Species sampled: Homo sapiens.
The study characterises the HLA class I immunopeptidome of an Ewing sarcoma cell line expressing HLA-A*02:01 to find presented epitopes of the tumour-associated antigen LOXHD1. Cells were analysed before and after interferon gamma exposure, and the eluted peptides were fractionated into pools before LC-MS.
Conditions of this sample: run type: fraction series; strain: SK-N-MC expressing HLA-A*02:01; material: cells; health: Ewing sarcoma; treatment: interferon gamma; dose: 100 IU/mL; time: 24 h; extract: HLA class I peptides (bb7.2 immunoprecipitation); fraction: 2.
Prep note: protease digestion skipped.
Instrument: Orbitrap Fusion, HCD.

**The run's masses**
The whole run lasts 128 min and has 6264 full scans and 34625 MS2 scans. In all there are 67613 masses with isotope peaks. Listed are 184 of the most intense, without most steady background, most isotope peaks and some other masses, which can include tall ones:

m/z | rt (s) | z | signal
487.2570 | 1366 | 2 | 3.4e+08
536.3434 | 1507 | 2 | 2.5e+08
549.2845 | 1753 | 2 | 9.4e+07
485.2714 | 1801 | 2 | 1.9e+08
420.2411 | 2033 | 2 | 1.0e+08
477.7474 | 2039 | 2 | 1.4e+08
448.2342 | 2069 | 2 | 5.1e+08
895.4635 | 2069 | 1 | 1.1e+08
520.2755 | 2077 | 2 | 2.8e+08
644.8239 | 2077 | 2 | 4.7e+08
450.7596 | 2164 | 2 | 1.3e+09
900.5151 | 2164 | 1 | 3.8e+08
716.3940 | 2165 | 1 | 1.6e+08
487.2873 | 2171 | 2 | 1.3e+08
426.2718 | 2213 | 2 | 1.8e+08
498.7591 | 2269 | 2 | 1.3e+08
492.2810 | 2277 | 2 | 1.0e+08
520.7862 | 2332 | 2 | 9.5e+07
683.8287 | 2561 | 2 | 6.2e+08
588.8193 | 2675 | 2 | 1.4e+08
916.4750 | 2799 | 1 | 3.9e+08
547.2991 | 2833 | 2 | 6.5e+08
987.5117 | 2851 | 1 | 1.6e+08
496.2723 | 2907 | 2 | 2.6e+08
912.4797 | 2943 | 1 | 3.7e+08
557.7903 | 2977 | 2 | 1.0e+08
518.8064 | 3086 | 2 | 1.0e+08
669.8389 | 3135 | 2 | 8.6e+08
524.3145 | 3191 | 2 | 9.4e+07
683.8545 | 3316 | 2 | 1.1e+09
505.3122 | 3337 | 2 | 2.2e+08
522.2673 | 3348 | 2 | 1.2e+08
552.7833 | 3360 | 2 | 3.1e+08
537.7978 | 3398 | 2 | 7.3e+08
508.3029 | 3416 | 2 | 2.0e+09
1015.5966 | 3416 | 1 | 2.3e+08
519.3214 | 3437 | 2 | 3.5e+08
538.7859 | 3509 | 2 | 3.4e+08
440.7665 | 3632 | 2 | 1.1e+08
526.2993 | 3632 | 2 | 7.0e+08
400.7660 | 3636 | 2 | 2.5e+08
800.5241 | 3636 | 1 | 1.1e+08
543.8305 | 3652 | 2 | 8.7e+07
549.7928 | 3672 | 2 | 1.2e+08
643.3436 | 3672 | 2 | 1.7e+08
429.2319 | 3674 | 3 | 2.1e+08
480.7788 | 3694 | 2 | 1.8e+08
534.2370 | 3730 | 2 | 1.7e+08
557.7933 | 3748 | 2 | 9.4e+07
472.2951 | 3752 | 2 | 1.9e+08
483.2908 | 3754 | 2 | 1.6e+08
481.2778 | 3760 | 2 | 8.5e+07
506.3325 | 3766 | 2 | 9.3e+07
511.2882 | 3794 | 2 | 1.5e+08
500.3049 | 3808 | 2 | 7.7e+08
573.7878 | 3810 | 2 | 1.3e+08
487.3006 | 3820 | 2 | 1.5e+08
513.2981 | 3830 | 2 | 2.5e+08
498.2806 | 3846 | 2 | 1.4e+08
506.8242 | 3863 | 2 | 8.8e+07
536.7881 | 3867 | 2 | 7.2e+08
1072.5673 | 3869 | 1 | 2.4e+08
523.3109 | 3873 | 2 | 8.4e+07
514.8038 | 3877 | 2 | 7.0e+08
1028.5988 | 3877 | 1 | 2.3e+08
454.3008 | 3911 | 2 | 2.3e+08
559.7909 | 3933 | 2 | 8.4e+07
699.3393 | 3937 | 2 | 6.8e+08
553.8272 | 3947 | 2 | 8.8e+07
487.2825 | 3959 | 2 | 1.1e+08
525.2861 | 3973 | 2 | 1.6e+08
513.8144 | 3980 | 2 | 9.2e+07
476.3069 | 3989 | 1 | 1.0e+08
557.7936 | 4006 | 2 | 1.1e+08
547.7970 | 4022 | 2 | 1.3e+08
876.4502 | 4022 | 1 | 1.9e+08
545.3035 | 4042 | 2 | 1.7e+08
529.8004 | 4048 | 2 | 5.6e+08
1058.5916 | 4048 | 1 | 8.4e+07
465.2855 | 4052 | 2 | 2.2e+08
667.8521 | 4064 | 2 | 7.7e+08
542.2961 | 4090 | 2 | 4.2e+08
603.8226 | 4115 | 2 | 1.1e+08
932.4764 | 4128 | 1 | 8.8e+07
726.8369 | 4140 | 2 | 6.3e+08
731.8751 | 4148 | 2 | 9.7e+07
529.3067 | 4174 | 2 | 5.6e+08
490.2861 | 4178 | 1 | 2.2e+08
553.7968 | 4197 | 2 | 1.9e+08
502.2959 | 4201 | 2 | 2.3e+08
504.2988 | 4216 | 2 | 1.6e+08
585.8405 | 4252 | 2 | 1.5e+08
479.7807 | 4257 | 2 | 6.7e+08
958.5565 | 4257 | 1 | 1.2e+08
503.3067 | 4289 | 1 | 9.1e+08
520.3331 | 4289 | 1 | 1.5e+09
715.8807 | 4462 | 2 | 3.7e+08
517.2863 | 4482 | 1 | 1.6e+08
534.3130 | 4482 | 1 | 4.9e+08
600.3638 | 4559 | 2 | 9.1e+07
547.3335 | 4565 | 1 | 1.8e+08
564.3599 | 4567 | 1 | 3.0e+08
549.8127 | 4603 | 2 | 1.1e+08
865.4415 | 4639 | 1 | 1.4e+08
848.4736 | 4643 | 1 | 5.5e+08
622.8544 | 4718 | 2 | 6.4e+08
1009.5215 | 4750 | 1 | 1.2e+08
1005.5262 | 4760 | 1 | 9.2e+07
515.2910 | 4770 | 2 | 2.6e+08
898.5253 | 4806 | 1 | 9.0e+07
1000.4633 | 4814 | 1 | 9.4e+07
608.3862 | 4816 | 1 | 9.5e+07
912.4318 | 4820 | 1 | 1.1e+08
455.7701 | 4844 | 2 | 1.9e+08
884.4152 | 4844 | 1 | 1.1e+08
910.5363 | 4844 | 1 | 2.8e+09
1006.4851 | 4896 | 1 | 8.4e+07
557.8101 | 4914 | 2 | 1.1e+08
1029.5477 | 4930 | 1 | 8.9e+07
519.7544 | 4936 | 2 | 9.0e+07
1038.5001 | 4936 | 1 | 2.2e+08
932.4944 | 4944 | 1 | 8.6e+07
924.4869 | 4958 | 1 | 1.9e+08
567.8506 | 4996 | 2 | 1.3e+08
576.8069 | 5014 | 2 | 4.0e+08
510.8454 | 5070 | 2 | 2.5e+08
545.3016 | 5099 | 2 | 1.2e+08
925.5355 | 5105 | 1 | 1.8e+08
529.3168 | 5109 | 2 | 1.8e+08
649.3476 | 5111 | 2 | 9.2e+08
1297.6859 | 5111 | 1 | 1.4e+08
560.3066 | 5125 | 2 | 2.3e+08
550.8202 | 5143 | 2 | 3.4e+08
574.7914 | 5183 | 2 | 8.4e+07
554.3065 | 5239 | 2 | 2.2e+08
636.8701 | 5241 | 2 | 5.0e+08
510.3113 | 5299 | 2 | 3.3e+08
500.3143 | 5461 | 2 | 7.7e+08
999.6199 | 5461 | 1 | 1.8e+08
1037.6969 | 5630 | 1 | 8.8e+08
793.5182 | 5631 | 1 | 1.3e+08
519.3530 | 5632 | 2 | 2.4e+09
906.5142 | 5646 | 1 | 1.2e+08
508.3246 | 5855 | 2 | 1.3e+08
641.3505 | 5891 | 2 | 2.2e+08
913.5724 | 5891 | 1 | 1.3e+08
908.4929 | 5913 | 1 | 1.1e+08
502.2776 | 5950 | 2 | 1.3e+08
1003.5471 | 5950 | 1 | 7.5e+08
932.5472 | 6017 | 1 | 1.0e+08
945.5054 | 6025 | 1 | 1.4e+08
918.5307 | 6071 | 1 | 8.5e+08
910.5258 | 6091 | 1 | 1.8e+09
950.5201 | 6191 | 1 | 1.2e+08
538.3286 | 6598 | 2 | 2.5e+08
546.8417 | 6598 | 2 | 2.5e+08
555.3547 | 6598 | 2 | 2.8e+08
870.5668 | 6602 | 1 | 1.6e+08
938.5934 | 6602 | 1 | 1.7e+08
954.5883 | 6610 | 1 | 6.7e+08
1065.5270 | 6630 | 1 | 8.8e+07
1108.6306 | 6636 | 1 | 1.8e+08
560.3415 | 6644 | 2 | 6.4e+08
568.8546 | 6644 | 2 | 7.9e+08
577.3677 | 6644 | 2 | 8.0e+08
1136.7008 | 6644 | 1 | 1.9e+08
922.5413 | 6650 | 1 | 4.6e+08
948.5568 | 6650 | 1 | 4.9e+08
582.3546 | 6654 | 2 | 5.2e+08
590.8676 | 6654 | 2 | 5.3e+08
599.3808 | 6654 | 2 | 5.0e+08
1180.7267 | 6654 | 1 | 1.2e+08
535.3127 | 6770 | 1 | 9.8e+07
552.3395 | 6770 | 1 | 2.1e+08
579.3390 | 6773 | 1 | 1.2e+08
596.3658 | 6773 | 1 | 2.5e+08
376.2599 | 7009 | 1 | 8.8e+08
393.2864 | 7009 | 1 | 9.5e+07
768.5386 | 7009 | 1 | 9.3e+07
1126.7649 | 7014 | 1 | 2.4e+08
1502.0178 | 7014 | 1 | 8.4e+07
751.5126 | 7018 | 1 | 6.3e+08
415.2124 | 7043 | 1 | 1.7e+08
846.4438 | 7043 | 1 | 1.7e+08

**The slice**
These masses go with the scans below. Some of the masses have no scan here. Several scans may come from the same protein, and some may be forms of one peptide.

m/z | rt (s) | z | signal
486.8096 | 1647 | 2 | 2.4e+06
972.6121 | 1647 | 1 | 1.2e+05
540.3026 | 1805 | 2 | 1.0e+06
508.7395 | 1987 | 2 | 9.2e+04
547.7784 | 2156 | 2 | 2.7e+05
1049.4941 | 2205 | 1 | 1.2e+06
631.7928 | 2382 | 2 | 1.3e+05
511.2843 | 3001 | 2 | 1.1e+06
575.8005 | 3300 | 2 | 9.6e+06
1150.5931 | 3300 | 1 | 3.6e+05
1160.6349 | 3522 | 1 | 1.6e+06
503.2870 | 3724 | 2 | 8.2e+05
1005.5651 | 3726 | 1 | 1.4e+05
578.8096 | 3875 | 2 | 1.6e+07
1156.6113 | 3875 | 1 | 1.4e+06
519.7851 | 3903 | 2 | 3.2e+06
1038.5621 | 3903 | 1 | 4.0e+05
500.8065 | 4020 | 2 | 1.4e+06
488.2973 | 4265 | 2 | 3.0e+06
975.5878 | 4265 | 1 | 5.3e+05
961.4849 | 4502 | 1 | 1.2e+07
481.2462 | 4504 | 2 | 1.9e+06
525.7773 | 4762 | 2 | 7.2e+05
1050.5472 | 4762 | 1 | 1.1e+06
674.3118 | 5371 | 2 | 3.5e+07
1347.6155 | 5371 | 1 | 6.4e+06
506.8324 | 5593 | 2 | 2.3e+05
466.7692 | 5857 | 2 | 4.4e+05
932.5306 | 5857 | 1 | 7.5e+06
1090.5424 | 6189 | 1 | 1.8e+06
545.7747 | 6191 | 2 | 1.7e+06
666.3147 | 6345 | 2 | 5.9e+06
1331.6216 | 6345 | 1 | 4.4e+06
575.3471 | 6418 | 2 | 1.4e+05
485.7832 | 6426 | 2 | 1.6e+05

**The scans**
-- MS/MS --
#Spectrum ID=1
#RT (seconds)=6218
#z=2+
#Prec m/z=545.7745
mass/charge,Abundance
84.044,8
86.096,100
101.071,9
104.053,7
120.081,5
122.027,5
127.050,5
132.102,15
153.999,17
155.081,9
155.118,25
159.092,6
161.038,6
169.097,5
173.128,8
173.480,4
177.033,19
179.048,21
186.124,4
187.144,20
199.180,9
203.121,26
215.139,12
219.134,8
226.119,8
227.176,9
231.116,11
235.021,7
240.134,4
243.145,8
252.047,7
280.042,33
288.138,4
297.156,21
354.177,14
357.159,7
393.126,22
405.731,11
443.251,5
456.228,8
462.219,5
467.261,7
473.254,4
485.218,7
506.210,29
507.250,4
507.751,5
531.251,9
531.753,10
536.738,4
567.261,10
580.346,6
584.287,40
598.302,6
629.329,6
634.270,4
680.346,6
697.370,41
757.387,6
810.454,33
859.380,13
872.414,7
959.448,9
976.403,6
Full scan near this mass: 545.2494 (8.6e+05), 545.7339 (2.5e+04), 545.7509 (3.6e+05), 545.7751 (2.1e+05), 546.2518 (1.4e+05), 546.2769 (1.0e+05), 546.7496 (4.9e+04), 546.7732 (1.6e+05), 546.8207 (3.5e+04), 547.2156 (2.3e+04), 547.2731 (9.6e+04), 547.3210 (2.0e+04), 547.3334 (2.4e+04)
Matched peaks:
y1: 132.102
y2: 219.134
y4: 462.219
b2: 215.139
b4: 443.251
b5: 629.329
b6: 757.387
b7: 872.414
b8: 959.448
y7-NH3: 859.380
a2: 187.144
immonium Q-NH3: 84.044
immonium L/I: 86.096
immonium Q: 101.071
immonium W: 159.092
Peptide: TLLDWQDSL
Confidence: confident, 99%

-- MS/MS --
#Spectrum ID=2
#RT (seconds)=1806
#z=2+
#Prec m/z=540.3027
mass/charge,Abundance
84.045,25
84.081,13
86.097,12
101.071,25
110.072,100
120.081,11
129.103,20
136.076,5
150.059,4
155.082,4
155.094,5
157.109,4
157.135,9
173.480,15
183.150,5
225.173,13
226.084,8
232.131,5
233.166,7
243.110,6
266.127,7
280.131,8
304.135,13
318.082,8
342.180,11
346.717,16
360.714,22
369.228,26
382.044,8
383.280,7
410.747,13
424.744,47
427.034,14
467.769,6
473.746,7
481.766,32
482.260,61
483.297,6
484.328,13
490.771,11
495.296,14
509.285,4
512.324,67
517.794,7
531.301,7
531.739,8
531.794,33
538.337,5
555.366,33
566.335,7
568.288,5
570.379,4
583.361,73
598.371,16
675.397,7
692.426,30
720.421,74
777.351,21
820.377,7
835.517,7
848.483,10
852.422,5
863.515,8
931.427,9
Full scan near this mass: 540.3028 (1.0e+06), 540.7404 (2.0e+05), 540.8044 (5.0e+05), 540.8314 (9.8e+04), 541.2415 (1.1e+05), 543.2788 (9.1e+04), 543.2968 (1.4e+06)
Matched peaks:
y2: 232.131
y5: 568.288
b3: 383.280
b4: 512.324
b5: 583.361
b6: 720.421
b6++: 360.714
b7: 848.483
b7++: 424.744
b8++: 481.766
y3-H2O: 342.180
b4-NH3: 495.296
b5-NH3: 566.335
a4: 484.328
a5: 555.366
a6: 692.426
parent-H2O++: 531.301
parent-NH3++: 531.794
int(QN): 243.110
int(HQ): 266.127
immonium E-H2O: 84.045
immonium L/I: 86.097
immonium Q: 101.071
immonium H: 110.072
Peptide: RILEAHQNV
Confidence: confident, 99%

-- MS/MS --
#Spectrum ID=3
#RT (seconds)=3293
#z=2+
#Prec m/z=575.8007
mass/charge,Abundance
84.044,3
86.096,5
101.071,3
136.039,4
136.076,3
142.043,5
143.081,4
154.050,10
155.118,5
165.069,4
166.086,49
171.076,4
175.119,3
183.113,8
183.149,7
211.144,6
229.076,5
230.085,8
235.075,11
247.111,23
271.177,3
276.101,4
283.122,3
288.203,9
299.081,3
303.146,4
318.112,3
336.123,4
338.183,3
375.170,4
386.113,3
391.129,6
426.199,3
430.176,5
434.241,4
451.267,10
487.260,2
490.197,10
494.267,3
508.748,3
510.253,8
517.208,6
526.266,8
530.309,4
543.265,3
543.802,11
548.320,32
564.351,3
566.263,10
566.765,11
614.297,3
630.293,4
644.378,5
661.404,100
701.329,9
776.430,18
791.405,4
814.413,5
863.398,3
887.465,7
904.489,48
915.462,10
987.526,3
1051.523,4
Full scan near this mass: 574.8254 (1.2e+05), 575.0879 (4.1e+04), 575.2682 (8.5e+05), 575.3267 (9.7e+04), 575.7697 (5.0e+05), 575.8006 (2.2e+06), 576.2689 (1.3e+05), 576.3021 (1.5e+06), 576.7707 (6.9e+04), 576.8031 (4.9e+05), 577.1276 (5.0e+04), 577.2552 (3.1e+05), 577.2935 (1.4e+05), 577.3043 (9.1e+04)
Matched peaks:
y2: 288.203
y3: 451.267
y4: 564.351
y5: 661.404
y6: 776.430
y7: 904.489
y8: 1051.523
y8++: 526.266
b2: 247.111
b3: 375.170
b4: 490.197
b7: 863.398
b8++: 510.253
y2-NH3: 271.177
y3-NH3: 434.241
y5-NH3: 644.378
y7-NH3: 887.465
y8-CH4SO: 987.526
y8-CH4SO++: 494.267
b2-CH4SO: 183.113
b4-CH4SO: 426.199
parent-CH4SO++: 543.802
int(PI-CO): 183.149
int(PI): 211.144
int(M[+15.9949]Q): 276.101
int(M[+15.9949]QD): 391.129
int(PIYR): 530.309
immonium Q-NH3: 84.044
immonium L/I: 86.096
immonium Q: 101.071
immonium Y: 136.076
Peptide: VM[+15.9949]QDPIYRI
Confidence: confident, 99%

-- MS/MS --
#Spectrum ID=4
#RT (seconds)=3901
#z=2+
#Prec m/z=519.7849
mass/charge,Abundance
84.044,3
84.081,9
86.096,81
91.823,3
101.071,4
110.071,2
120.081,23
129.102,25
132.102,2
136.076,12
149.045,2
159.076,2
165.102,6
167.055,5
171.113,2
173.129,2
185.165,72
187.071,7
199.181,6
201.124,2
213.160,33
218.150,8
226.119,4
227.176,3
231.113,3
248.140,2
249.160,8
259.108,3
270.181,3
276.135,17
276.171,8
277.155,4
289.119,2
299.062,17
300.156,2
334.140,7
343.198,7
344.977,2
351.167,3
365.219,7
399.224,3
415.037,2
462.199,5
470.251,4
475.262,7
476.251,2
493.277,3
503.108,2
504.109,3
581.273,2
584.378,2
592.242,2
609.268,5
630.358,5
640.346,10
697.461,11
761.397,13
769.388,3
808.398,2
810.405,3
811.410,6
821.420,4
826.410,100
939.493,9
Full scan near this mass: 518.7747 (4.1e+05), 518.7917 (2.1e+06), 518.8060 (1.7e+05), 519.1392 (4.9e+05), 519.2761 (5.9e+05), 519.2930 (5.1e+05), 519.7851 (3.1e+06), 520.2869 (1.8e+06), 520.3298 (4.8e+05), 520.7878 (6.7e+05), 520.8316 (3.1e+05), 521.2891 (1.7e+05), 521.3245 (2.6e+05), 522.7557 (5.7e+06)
Matched peaks:
y2: 218.150
y3: 365.219
y4: 493.277
y5: 640.346
y6: 769.388
y7: 826.410
y8: 939.493
y8++: 470.251
b2: 213.160
b3: 270.181
b4: 399.224
b7: 821.420
b8++: 475.262
y2-NH3: 201.124
y4-NH3: 476.251
y7-H2O: 808.398
a2: 185.165
int(GE-CO): 159.076
int(IG): 171.113
int(GE): 187.071
int(FQ-CO): 248.140
int(FQ): 276.135
int(FK): 276.171
int(IGE): 300.156
int(GEF): 334.140
int(GEFQ): 462.199
immonium E-H2O: 84.044
immonium K-NH3: 84.081
immonium L/I: 86.096
immonium Q: 101.071
immonium F: 120.081
Peptide: VIGEFQFKA
Confidence: confident, 99%

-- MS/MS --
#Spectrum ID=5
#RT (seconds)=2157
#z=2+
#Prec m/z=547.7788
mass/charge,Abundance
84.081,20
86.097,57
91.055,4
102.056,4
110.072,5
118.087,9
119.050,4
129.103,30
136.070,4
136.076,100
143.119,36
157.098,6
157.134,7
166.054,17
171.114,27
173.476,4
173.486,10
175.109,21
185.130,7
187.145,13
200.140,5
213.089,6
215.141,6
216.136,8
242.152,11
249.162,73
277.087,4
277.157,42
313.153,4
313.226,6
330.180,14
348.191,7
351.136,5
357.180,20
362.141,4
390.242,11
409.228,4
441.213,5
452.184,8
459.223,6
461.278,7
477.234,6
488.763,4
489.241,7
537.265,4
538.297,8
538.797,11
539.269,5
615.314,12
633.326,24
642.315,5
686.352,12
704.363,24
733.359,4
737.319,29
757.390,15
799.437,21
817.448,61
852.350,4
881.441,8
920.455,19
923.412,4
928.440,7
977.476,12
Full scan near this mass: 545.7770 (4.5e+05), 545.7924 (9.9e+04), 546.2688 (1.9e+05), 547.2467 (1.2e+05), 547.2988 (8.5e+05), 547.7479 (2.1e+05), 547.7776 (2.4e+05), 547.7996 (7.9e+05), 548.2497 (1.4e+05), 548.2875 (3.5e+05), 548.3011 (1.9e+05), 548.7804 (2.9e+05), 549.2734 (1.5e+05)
Matched peaks:
y1: 118.087
y2: 175.109
b2: 200.140
b3: 313.226
b7: 757.390
b8: 920.455
b9: 977.476
b9++: 489.241
y2-H2O: 157.098
b5-H2O: 538.297
parent-NH3++: 539.269
int(LEN): 357.180
immonium K-NH3: 84.081
immonium L/I: 86.097
immonium E: 102.056
immonium Y: 136.076
Peptide: KALENSNYGV
Confidence: confident, 99%

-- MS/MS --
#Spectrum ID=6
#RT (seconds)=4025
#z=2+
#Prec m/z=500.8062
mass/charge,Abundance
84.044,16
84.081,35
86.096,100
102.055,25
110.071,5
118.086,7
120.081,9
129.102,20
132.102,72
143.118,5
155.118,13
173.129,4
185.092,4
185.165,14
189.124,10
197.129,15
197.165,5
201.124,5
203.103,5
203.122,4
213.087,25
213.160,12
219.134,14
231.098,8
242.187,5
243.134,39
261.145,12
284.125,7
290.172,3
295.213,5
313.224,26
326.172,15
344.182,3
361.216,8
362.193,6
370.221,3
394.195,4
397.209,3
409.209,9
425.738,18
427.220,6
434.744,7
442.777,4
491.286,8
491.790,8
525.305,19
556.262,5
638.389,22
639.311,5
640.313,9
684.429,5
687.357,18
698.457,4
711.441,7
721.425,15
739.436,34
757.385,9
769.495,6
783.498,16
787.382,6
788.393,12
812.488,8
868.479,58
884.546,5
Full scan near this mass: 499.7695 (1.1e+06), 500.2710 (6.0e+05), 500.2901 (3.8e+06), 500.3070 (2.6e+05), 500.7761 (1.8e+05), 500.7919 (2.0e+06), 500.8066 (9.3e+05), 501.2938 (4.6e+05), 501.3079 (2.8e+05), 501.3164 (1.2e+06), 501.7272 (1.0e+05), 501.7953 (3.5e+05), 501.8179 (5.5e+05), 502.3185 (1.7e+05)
Matched peaks:
y1: 132.102
y2: 189.124
y3: 290.172
b2: 242.187
b6: 711.441
b7: 812.488
immonium E-H2O: 84.044
immonium K-NH3: 84.081
immonium L/I: 86.096
immonium E: 102.055
Peptide: KLVEQLTGL
Confidence: likely, 70%

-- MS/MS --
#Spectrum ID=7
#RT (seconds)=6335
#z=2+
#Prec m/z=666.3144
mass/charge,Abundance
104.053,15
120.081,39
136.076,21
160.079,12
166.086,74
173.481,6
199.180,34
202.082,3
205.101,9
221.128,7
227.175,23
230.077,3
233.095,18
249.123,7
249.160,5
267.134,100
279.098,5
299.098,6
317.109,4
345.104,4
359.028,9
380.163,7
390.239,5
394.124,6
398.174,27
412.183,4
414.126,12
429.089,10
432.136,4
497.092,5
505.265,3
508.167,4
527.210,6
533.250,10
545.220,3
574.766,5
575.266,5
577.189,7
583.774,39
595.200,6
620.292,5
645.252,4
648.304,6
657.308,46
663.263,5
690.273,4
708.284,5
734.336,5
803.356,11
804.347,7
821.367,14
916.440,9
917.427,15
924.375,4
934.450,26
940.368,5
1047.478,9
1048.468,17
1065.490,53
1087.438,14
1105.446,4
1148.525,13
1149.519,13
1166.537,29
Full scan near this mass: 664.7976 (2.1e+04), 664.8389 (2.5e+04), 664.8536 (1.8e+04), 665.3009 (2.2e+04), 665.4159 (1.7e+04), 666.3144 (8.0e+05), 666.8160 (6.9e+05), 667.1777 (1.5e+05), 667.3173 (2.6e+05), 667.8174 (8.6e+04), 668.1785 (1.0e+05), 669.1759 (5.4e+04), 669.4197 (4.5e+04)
Matched peaks:
y1: 166.086
y2: 267.134
y3: 398.174
y9: 1105.446
b2: 227.175
b3: 390.239
b4: 505.265
b5: 620.292
b6: 734.336
b7: 821.367
b8: 934.450
b9: 1065.490
b10: 1166.537
y2-H2O: 249.123
y3-H2O: 380.163
y8-H2O: 924.375
y9-H2O: 1087.438
b7-H2O: 803.356
b7-NH3: 804.347
b8-H2O: 916.440
b8-NH3: 917.427
b9-H2O: 1047.478
b9-NH3: 1048.468
b10-H2O: 1148.525
b10-NH3: 1149.519
a2: 199.180
parent-H2O++: 657.308
int(NS): 202.082
int(MT-CO): 205.101
int(DN): 230.077
int(MT): 233.095
int(YD): 279.098
int(DNS-H2O): 299.098
int(DNS): 317.109
int(DDN): 345.104
int(YDD): 394.124
int(DDNS): 432.136
int(YDDN): 508.167
immonium M: 104.053
immonium F: 120.081
immonium Y: 136.076
Peptide: LLYDDNSIMTF
Confidence: confident, 99%

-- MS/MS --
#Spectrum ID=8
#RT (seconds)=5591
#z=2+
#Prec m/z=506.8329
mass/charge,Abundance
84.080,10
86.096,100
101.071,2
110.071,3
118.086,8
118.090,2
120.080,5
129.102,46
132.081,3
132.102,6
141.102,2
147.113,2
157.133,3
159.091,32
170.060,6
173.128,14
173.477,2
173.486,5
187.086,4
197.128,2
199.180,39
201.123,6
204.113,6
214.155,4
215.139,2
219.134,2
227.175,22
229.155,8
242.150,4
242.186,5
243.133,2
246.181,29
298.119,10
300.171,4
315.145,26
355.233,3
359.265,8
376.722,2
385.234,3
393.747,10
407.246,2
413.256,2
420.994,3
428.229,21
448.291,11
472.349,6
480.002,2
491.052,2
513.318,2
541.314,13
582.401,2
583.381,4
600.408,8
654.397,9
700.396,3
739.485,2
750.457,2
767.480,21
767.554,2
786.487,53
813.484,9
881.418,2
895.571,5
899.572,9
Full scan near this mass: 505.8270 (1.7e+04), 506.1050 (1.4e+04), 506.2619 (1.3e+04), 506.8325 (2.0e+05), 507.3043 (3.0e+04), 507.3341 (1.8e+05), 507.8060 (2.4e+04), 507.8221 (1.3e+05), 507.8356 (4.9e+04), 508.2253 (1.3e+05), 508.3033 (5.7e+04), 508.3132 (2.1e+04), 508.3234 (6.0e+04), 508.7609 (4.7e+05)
Matched peaks:
y1: 118.086
y2: 246.181
y3: 359.265
y4: 472.349
y5: 600.408
y6: 786.487
y6++: 393.747
y7: 899.572
b2: 227.175
b3: 413.256
b4: 541.314
b5: 654.397
b6: 767.480
b7: 895.571
b7++: 448.291
y2-NH3: 229.155
y5-NH3: 583.381
y6-NH3++: 385.234
b6-NH3: 750.457
a2: 199.180
a4: 513.318
a6: 739.485
int(QI-CO): 214.155
int(QI): 242.150
int(IK): 242.186
int(LW): 300.171
int(WQ): 315.145
int(QII): 355.233
int(LWQ): 428.229
immonium K-NH3: 84.080
immonium L/I: 86.096
immonium Q: 101.071
immonium W: 159.091
Peptide: LLWQIIKV
Confidence: confident, 99%

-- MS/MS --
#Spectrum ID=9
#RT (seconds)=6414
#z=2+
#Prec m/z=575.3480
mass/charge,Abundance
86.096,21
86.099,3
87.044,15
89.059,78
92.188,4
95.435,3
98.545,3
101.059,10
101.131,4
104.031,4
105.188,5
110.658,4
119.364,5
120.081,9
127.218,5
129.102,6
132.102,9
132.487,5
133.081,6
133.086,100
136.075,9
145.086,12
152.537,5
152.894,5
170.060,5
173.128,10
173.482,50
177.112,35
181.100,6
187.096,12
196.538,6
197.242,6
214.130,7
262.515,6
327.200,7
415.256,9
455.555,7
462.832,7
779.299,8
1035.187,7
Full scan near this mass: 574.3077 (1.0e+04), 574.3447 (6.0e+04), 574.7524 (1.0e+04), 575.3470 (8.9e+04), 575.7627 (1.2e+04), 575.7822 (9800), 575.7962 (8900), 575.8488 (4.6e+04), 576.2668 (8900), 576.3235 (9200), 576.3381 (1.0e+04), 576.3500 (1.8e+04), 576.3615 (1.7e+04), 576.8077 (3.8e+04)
Matched peaks: none
Peptide: none found

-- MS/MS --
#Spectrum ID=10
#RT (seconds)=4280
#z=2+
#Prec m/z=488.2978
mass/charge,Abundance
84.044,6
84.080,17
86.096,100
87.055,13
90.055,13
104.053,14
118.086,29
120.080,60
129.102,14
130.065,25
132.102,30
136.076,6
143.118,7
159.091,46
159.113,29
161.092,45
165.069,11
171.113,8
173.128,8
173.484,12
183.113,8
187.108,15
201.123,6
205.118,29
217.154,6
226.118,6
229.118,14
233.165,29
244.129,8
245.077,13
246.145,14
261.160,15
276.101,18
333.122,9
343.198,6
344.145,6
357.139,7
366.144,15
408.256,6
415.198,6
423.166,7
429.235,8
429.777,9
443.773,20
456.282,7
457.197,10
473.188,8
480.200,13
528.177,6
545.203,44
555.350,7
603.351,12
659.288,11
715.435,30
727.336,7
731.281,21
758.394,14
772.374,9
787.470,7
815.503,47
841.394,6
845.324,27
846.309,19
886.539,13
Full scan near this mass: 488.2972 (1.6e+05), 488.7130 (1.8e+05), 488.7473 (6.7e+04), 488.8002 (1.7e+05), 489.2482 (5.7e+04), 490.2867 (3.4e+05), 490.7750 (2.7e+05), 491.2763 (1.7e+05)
Matched peaks:
y1: 90.055
y2: 161.092
y7: 715.435
b2: 261.160
b5: 603.351
b7: 815.503
b7++: 408.256
b8: 886.539
b8++: 443.773
b4-NH3++: 244.129
a2: 233.165
int(DKV): 343.198
int(LDKV): 456.282
immonium K-NH3: 84.080
immonium L/I: 86.096
immonium F: 120.080
Peptide: FLDKVLVAA
Confidence: confident, 98%

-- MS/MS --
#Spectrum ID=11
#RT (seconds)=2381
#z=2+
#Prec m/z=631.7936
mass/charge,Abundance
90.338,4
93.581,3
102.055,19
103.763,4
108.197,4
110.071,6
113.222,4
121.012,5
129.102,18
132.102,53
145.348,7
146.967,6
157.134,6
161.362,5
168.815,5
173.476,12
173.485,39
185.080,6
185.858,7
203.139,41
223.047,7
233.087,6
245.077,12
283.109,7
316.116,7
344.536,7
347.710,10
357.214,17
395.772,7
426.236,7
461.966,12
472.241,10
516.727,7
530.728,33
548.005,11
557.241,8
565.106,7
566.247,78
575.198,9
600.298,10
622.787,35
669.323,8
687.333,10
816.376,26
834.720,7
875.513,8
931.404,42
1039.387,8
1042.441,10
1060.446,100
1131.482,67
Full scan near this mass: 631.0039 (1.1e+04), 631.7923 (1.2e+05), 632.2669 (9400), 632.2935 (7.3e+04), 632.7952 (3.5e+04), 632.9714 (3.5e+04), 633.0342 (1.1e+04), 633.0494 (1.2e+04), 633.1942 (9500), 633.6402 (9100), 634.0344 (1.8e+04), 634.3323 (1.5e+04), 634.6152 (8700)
Matched peaks:
y1: 132.102
y2: 203.139
b3: 357.214
b4: 472.241
b5: 600.298
b6: 687.333
b7: 816.376
b8: 931.404
b9: 1060.446
b9++: 530.728
b10: 1131.482
b10++: 566.247
b6-H2O: 669.323
b9-H2O: 1042.441
b10-H2O++: 557.241
parent-H2O++: 622.787
int(ED): 245.077
int(DEA): 316.116
immonium E: 102.055
Peptide: KLDDQSEDEAL
Confidence: confident, 99%

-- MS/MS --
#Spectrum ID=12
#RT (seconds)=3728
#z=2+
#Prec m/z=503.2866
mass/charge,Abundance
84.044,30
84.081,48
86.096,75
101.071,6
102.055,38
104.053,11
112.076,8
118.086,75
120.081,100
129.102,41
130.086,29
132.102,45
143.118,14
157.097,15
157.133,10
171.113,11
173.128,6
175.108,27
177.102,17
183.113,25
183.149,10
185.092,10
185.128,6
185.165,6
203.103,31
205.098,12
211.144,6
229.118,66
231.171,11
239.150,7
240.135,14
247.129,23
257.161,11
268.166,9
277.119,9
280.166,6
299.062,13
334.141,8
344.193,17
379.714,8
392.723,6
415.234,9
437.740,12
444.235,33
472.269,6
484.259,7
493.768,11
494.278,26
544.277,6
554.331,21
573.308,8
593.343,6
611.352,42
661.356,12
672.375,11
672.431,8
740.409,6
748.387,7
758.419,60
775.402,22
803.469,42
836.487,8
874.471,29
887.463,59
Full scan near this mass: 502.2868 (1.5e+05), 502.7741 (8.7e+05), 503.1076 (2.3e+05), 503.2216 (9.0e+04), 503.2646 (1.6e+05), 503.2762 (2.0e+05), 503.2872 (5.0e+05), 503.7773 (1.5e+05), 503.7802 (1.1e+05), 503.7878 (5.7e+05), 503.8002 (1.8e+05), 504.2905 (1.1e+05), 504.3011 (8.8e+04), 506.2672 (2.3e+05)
Matched peaks:
y1: 132.102
y2: 231.171
y6: 672.431
y7: 803.469
b2: 203.103
b3: 334.141
b7: 775.402
b8: 874.471
b8++: 437.740
b2-H2O: 185.092
a2: 175.108
parent-H2O++: 494.278
immonium E-H2O: 84.044
immonium K-NH3: 84.081
immonium L/I: 86.096
immonium E: 102.055
immonium M: 104.053
Peptide: TTMEKLAVL
Confidence: confident, 98%
Likely also present: KQSPLGFEV [z=2] - y1 118.086, y2 247.129, b2 257.161, b3 344.193, b5 554.331, b6 611.352, y6 661.356, y7 748.387, b7 758.419, b8 887.463

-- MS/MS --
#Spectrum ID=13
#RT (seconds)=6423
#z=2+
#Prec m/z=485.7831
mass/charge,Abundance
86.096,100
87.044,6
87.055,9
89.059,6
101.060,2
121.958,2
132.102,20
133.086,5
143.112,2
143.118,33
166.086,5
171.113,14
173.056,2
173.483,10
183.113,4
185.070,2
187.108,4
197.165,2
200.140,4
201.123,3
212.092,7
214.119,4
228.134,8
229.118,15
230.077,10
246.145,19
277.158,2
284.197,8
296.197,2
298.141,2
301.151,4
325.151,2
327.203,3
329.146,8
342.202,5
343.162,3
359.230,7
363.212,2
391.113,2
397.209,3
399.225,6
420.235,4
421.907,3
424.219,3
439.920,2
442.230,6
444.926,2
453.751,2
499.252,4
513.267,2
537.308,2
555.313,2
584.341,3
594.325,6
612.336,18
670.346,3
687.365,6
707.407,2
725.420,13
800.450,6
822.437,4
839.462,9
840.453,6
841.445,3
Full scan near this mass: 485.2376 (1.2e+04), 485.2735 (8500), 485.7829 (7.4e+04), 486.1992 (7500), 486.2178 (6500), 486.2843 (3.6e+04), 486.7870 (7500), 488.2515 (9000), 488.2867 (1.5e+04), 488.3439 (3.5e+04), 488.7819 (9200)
Matched peaks: none
Peptide: no confident match

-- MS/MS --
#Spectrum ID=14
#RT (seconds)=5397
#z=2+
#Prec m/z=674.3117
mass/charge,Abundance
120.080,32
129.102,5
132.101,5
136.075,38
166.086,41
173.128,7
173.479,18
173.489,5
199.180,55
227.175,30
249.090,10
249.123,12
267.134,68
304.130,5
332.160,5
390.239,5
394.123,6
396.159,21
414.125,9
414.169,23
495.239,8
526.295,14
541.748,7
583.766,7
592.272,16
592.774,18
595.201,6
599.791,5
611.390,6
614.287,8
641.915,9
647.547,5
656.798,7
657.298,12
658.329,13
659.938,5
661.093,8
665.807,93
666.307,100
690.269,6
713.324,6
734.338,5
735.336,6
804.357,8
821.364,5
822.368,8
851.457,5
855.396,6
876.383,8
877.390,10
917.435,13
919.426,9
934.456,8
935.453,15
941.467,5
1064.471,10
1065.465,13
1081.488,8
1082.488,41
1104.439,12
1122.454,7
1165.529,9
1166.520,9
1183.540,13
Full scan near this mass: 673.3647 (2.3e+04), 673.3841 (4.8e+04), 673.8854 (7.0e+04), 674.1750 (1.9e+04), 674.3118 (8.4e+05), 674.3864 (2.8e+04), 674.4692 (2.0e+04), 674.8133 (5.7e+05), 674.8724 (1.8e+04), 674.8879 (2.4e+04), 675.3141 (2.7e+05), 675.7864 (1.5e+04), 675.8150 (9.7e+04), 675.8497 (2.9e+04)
Compared with scan 7, the neutral mass is about 15.99 Da heavier. Recurring here: that scan's b2, b3, b6, b7, b8, y1 and y2. Shifted by that mass: scan 7's b9 to 1081.488, y3 to 414.169.
Matched peaks:
y1: 166.086
y2: 267.134
y3: 414.169
y5: 614.287
b2: 227.175
b3: 390.239
b6: 734.338
b7: 821.364
b8: 934.456
b9: 1081.488
y2-H2O: 249.123
y3-H2O: 396.159
b8-NH3: 917.435
b9-NH3: 1064.471
a2: 199.180
int(M[+15.9949]T): 249.090
int(YDD): 394.123
immonium F: 120.080
immonium Y: 136.075
b9-NH3 isotope: 1065.465
Peptide: LLYDDNSIM[+15.9949]TF
Confidence: confident, 99%

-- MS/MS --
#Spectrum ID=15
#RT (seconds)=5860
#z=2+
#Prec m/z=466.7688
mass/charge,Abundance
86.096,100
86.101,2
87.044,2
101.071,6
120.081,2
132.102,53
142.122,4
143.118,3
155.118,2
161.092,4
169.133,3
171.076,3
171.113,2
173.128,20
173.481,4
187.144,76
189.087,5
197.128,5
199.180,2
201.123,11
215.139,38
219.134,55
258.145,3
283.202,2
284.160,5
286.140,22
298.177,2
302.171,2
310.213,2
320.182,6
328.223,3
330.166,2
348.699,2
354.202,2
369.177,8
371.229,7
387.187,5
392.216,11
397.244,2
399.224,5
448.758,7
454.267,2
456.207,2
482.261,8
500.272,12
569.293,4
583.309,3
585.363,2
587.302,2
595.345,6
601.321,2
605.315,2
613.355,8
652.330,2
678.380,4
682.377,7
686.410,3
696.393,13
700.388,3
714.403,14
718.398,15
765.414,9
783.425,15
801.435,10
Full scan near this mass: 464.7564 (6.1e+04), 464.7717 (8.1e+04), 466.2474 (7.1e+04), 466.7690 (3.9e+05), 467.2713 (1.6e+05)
Matched peaks:
y1: 132.102
y2: 219.134
y3: 320.182
y6: 605.315
y7: 718.398
b2: 215.139
b3: 328.223
b5: 500.272
b6: 613.355
b7: 714.403
b8: 801.435
y2-H2O: 201.123
y3-H2O: 302.171
y6-H2O: 587.302
y7-H2O: 700.388
b2-H2O: 197.128
b3-H2O: 310.213
b5-H2O: 482.261
b6-H2O: 595.345
b7-H2O: 696.393
b8-H2O: 783.425
a2: 187.144
a6: 585.363
a7: 686.410
int(LG-CO): 143.118
int(TS-CO): 161.092
int(TS-H2O): 171.076
int(LG): 171.113
int(TS): 189.087
int(LGD): 286.140
int(DIT): 330.166
int(GDIT): 387.187
int(ILGD): 399.224
immonium L/I: 86.096
Peptide: TILGDITSI
Confidence: confident, 99%

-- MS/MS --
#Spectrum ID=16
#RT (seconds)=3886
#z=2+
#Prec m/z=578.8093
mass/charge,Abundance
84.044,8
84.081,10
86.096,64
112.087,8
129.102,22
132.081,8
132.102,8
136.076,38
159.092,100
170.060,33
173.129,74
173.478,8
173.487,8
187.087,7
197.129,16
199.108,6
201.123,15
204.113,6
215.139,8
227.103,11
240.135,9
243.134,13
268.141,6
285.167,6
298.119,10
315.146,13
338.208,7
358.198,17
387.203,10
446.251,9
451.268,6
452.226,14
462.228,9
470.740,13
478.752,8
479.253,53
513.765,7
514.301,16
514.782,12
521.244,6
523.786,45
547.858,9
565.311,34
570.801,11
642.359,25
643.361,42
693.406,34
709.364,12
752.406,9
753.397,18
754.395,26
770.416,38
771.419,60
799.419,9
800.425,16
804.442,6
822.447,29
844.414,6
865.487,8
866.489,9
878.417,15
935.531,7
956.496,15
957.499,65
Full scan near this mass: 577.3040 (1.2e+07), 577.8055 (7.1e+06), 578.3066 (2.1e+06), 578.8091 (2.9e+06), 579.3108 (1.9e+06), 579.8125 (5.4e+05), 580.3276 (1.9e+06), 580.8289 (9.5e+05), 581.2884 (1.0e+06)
Matched peaks:
y1: 132.102
y3: 358.198
y4: 514.301
y5: 642.359
y6: 770.416
y7: 956.496
y7++: 478.752
b2: 201.123
b3: 387.203
b6: 799.419
y2-H2O: 243.134
y6-H2O: 752.406
y6-NH3: 753.397
a2: 173.129
immonium E-H2O: 84.044
immonium L/I: 86.096
immonium R-NH3: 112.087
immonium W: 159.092
Peptide: SLWQQRPEL
Confidence: confident, 99%

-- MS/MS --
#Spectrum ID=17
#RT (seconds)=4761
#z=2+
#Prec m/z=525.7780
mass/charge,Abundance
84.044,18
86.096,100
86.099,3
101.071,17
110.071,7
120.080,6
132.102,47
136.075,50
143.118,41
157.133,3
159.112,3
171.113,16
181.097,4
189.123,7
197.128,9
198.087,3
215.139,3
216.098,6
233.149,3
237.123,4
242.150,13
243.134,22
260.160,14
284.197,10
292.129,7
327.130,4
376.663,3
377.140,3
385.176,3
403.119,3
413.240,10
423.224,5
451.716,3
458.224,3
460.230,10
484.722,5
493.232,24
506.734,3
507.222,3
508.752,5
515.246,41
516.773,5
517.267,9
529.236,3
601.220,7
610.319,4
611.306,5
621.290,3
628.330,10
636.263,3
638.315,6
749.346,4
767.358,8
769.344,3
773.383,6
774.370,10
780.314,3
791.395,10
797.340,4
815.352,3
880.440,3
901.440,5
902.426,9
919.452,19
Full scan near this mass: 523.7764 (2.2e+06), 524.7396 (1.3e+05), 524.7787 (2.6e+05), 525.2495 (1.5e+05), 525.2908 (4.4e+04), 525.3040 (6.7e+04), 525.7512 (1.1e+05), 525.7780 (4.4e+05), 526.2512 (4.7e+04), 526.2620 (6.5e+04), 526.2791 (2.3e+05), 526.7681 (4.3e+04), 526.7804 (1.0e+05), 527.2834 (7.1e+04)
Matched peaks:
y1: 132.102
y2: 260.160
y3: 423.224
y5: 638.315
y6: 767.358
y7: 880.440
b2: 171.113
b3: 284.197
b4: 413.240
b6: 628.330
b7: 791.395
b8: 919.452
y2-H2O: 242.150
y2-NH3: 243.134
y5-NH3: 621.290
y6-H2O: 749.346
b6-H2O: 610.319
b6-NH3: 611.306
b7-H2O: 773.383
b7-NH3: 774.370
b8-H2O: 901.440
b8-NH3: 902.426
a2: 143.118
parent-H2O++: 516.773
parent-NH3++: 517.267
int(NT-H2O): 198.087
int(NT): 216.098
int(YQ): 292.129
int(IENT): 458.224
int(NTYQ): 507.222
immonium E-H2O: 84.044
immonium L/I: 86.096
immonium Q: 101.071
immonium Y: 136.075
Peptide: GLIENTYQL
Confidence: confident, 99%

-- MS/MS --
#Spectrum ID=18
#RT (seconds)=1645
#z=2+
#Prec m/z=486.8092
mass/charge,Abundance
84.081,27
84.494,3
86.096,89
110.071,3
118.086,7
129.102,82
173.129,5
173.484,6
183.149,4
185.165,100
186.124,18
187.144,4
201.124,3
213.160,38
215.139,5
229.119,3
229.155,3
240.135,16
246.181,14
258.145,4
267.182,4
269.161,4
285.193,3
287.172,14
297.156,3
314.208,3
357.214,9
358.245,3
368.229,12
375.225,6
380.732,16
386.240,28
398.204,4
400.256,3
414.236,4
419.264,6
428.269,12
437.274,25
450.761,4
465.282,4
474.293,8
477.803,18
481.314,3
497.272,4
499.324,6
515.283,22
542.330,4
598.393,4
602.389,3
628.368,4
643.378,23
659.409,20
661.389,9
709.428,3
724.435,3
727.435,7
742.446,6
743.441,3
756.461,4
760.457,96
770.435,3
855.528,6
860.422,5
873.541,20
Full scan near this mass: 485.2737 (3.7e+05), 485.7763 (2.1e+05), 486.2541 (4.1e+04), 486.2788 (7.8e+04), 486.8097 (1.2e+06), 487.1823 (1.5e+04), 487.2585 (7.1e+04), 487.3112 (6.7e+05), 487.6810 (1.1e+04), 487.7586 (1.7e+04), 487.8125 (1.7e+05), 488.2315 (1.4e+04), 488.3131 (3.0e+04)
Matched peaks:
y1: 118.086
y2: 246.181
y3: 375.225
y4: 474.293
y5: 602.389
y6: 659.409
y7: 760.457
y7++: 380.732
y8: 873.541
y8++: 437.274
b2: 213.160
b3: 314.208
b5: 499.324
b6: 598.393
b7: 727.435
b8: 855.528
b8++: 428.269
y2-NH3: 229.155
y3-H2O: 357.214
y7-H2O: 742.446
b5-H2O: 481.314
b7-H2O: 709.428
b8-H2O++: 419.264
a2: 185.165
parent-H2O++: 477.803
int(GK): 186.124
int(LT-CO): 187.144
int(VE-CO): 201.124
int(LT): 215.139
int(VE): 229.119
int(EK-H2O): 240.135
int(EK): 258.145
int(TGK-H2O): 269.161
int(GKV): 285.193
int(TGK): 287.172
int(TGKV): 386.240
int(LTGK): 400.256
int(GKVE): 414.236
immonium K-NH3: 84.081
immonium L/I: 86.096
Peptide: VLTGKVEKV
Confidence: confident, 99%

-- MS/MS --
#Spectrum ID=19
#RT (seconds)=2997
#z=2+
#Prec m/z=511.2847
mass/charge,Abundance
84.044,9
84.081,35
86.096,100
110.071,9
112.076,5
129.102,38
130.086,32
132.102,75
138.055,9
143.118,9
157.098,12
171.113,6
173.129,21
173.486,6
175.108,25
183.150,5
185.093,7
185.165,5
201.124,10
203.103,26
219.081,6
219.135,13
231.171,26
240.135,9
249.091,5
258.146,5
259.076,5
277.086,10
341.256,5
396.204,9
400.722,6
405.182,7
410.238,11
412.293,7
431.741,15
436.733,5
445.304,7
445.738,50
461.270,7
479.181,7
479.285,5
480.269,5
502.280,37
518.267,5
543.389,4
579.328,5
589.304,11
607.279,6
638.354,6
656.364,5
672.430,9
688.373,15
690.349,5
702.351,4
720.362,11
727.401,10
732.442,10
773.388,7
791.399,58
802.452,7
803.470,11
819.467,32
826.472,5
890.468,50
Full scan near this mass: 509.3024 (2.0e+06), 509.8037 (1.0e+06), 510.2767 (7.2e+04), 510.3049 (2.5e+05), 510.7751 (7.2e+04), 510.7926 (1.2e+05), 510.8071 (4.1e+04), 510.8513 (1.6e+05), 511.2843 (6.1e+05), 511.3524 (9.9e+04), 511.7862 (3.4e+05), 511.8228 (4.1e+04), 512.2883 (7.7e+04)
Against scan 12, the neutral mass is about 16.00 Da heavier. The peaks in common include scan 12's b2, y1, y2 and y6. Moved by the same mass, divided by the ion's charge: scan 12's b7 to 791.399, b8 to 890.468, b8++ to 445.738, y7 to 819.467.
Matched peaks:
y1: 132.102
y2: 231.171
y5: 543.389
y6: 672.430
y7: 819.467
y7++: 410.238
b2: 203.103
b4: 479.181
b5: 607.279
b6: 720.362
b7: 791.399
b7++: 396.204
b8: 890.468
b8++: 445.738
b2-H2O: 185.093
b6-CH4SO: 656.364
b6-H2O: 702.351
b7-CH4SO: 727.401
b7-H2O: 773.388
b8-CH4SO: 826.472
b8-H2O++: 436.733
a2: 175.108
parent-CH4SO++: 479.285
parent-H2O++: 502.280
int(AV-CO): 143.118
int(AV): 171.113
int(EK-H2O): 240.135
int(TM[+15.9949]): 249.091
int(EK): 258.146
int(M[+15.9949]E-H2O): 259.076
int(M[+15.9949]E): 277.086
int(M[+15.9949]EK): 405.182
int(KLAV): 412.293
int(M[+15.9949]EKL): 518.267
immonium E-H2O: 84.044
immonium K-NH3: 84.081
immonium L/I: 86.096
Peptide: TTM[+15.9949]EKLAVL
Confidence: confident, 99%

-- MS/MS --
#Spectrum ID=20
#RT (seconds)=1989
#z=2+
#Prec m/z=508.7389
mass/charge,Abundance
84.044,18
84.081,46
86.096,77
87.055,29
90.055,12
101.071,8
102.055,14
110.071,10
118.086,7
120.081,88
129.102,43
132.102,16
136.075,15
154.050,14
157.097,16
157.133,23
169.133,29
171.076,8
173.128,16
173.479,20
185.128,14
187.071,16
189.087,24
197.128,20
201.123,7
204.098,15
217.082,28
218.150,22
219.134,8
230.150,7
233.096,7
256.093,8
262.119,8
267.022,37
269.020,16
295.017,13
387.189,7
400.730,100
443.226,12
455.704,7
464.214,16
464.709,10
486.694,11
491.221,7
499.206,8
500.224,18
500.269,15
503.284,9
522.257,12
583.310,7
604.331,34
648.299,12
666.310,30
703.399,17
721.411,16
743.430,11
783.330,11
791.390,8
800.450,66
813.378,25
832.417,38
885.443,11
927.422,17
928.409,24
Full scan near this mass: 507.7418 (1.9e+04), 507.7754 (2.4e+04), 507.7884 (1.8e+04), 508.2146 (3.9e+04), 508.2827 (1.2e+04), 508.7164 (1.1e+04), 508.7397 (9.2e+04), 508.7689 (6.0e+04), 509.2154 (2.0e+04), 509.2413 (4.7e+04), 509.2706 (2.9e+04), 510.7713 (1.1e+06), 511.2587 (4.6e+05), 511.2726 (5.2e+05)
Matched peaks:
y1: 90.055
y2: 204.098
b2: 230.150
b4: 522.257
b6: 666.310
b7: 813.378
b8: 927.422
b8++: 464.214
y2-NH3: 187.071
b6-H2O: 648.299
b8-NH3++: 455.704
parent-NH3++: 500.224
immonium E-H2O: 84.044
immonium K-NH3: 84.081
immonium N: 87.055
immonium E: 102.055
immonium F: 120.081
immonium Y: 136.075
Peptide: KTYEGSFNA
Confidence: confident, 99%

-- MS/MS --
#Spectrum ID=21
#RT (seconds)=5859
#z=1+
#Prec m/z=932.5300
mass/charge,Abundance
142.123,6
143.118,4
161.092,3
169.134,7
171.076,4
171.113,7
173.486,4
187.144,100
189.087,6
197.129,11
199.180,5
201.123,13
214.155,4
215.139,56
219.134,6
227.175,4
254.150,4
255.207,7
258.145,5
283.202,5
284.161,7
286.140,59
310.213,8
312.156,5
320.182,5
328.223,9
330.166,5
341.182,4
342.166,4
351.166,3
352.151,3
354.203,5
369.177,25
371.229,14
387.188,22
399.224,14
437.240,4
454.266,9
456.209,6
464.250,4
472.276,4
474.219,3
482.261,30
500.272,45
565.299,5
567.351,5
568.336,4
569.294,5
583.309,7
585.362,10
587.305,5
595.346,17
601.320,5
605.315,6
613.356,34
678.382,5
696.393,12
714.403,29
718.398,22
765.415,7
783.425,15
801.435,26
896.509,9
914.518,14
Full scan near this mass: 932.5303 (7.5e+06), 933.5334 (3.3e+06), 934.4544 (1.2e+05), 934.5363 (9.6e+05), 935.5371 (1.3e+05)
Same neutral mass as scan 15, in a different charge state and at about the same time. Shared peaks include that scan's b5, b6, b7, b8, y2, y3, y6 and y7.
Matched peaks:
y2: 219.134
y3: 320.182
y6: 605.315
y7: 718.398
b2: 215.139
b3: 328.223
b5: 500.272
b6: 613.356
b7: 714.403
b8: 801.435
y2-H2O: 201.123
y6-H2O: 587.305
b5-H2O: 482.261
b6-H2O: 595.346
b7-H2O: 696.393
b8-H2O: 783.425
a2: 187.144
a5: 472.276
a6: 585.362
parent-H2O: 914.518
int(LG-CO): 143.118
int(TS-CO): 161.092
int(TS-H2O): 171.076
int(LG): 171.113
int(TS): 189.087
int(IL-CO): 199.180
int(IL): 227.175
int(LGD): 286.140
int(DIT-H2O): 312.156
int(DIT): 330.166
int(GDIT): 387.188
int(ILGD): 399.224
Peptide: TILGDITSI
Confidence: confident, 99%

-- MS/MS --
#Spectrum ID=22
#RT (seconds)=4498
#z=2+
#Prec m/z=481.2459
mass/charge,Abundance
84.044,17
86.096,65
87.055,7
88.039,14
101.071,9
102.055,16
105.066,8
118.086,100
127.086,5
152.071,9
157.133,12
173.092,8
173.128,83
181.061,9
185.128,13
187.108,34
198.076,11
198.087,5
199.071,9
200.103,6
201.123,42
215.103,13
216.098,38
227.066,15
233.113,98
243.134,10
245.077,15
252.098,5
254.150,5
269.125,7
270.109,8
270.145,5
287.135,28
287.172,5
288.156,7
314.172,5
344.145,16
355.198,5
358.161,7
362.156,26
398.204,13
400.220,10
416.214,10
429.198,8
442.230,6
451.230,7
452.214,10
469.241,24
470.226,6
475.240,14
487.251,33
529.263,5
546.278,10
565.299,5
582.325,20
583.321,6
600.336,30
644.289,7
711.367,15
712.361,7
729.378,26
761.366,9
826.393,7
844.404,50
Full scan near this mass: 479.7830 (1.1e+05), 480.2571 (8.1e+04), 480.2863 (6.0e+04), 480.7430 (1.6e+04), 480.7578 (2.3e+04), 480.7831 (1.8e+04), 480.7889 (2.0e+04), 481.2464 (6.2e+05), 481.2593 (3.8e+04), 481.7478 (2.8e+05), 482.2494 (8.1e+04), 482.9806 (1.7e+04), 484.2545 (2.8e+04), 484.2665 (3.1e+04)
Matched peaks:
y1: 118.086
y2: 233.113
y3: 362.156
y4: 475.240
y5: 546.278
y7: 761.366
b2: 201.123
b3: 288.156
b4: 416.214
b5: 487.251
b6: 600.336
b7: 729.378
b8: 844.404
y2-H2O: 215.103
y3-H2O: 344.145
b3-H2O: 270.145
b4-H2O: 398.204
b5-H2O: 469.241
b5-NH3: 470.226
b6-H2O: 582.325
b7-H2O: 711.367
b8-H2O: 826.393
a2: 173.128
int(AL-CO): 157.133
int(AL): 185.128
int(SQ-H2O): 198.087
int(QA): 200.103
int(SQ): 216.098
int(ED-H2O): 227.066
int(LE): 243.134
int(ED): 245.077
int(SQA-H2O): 269.125
int(SQA): 287.135
int(ALE): 314.172
int(LED): 358.161
int(LSQA): 400.220
int(ALED): 429.198
int(QALE): 442.230
immonium E-H2O: 84.044
immonium L/I: 86.096
immonium D: 88.039
immonium Q: 101.071
immonium E: 102.055
Peptide: SLSQALEDV
Confidence: confident, 99%

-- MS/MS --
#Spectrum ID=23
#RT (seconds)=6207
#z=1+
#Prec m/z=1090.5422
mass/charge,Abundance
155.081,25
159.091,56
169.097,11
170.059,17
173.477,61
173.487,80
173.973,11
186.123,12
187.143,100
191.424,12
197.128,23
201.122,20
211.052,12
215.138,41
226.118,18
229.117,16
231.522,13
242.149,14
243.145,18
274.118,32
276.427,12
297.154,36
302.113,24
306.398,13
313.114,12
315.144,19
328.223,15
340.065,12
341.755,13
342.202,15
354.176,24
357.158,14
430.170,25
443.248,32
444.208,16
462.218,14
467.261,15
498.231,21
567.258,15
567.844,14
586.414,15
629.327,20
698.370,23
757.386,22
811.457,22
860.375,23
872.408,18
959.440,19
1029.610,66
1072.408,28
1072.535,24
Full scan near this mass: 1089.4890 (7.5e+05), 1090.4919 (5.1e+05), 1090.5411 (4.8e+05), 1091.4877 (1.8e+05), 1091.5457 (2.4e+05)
Same neutral mass as scan 1, in a different charge state and at about the same time. The peaks in common include that scan's b2, b4, b5, b6, b7, b8 and y4.
Matched peaks:
y4: 462.218
b2: 215.138
b3: 328.223
b4: 443.248
b5: 629.327
b6: 757.386
b7: 872.408
b8: 959.440
y2-H2O: 201.122
y4-H2O: 444.208
a2: 187.143
parent-H2O: 1072.535
int(LLD): 342.202
int(DWQ): 430.170
immonium W: 159.091
Peptide: TLLDWQDSL
Confidence: confident, 99%

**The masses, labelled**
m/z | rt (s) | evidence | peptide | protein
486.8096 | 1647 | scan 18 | VLTGKVEKV | ATG16L1
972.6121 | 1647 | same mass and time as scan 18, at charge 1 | VLTGKVEKV | ATG16L1
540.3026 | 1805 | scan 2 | RILEAHQNV | FERMT2 (or a close relative)
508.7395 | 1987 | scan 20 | KTYEGSFNA | HEATR5B
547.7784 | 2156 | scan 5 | KALENSNYGV | HEATR5B
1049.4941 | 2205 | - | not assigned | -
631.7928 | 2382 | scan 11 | KLDDQSEDEAL | FERMT2
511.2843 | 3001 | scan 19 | TTM[+15.9949]EKLAVL | HEATR5B
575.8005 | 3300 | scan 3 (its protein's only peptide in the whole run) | VM[+15.9949]QDPIYRI | NOS1AP (rests on one peptide)
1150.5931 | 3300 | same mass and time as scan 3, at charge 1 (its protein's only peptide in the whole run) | VM[+15.9949]QDPIYRI | NOS1AP (rests on one peptide)
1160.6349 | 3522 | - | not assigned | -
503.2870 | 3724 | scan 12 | TTMEKLAVL | HEATR5B
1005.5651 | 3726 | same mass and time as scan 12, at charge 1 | TTMEKLAVL | HEATR5B
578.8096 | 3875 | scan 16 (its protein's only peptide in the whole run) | SLWQQRPEL | UBE3D (rests on one peptide)
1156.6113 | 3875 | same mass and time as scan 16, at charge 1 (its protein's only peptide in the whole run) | SLWQQRPEL | UBE3D (rests on one peptide)
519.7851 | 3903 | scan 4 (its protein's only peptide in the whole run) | VIGEFQFKA | MYNN (rests on one peptide)
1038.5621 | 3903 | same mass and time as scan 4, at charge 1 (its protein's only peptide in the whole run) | VIGEFQFKA | MYNN (rests on one peptide)
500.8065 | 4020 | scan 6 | KLVEQLTGL (uncertain) | HEATR5B, if the peptide is right
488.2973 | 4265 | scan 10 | FLDKVLVAA | HEATR5B
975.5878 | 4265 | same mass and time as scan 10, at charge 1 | FLDKVLVAA | HEATR5B
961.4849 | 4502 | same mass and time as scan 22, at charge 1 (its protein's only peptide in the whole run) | SLSQALEDV | NCOA5 (rests on one peptide)
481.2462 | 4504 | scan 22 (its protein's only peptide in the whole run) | SLSQALEDV | NCOA5 (rests on one peptide)
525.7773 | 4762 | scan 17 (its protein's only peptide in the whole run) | GLIENTYQL | RNF175 (rests on one peptide)
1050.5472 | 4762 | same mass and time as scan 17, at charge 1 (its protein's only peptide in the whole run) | GLIENTYQL | RNF175 (rests on one peptide)
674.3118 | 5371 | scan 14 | LLYDDNSIM[+15.9949]TF | ARID1A
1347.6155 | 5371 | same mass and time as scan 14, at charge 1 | LLYDDNSIM[+15.9949]TF | ARID1A
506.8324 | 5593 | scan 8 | LLWQIIKV | PLS1
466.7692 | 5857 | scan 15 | TILGDITSI | FERMT2
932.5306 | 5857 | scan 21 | TILGDITSI | FERMT2
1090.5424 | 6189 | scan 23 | TLLDWQDSL | ARID1A
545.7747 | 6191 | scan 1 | TLLDWQDSL | ARID1A
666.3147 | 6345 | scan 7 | LLYDDNSIMTF | ARID1A
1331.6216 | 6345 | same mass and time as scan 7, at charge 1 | LLYDDNSIMTF | ARID1A
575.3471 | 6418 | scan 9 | not assigned | -
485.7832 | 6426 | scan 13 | not assigned | -

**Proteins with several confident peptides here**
- Scans 1, 7, 14 and 23: 2 peptides of AT-rich interactive domain-containing protein 1A (ARID1A, O14497). These scans cover residues 1694-1704 and 1969-1977 of its 2285 residues.
- Scans 2, 11, 15 and 21: 3 peptides of Fermitin family homolog 2 (FERMT2, Q96AC1). These scans cover residues 154-164, 364-372 and 538-546 of its 680 residues. 1 of the peptides could also come from a close relative.
- Scans 5, 10, 12, 19 and 20: 4 peptides of HEAT repeat-containing protein 5B (HEATR5B, Q9P2D3). These scans cover residues 32-40, 225-234, 683-691 and 1415-1423 of its 2071 residues. Scan 6 may belong here too.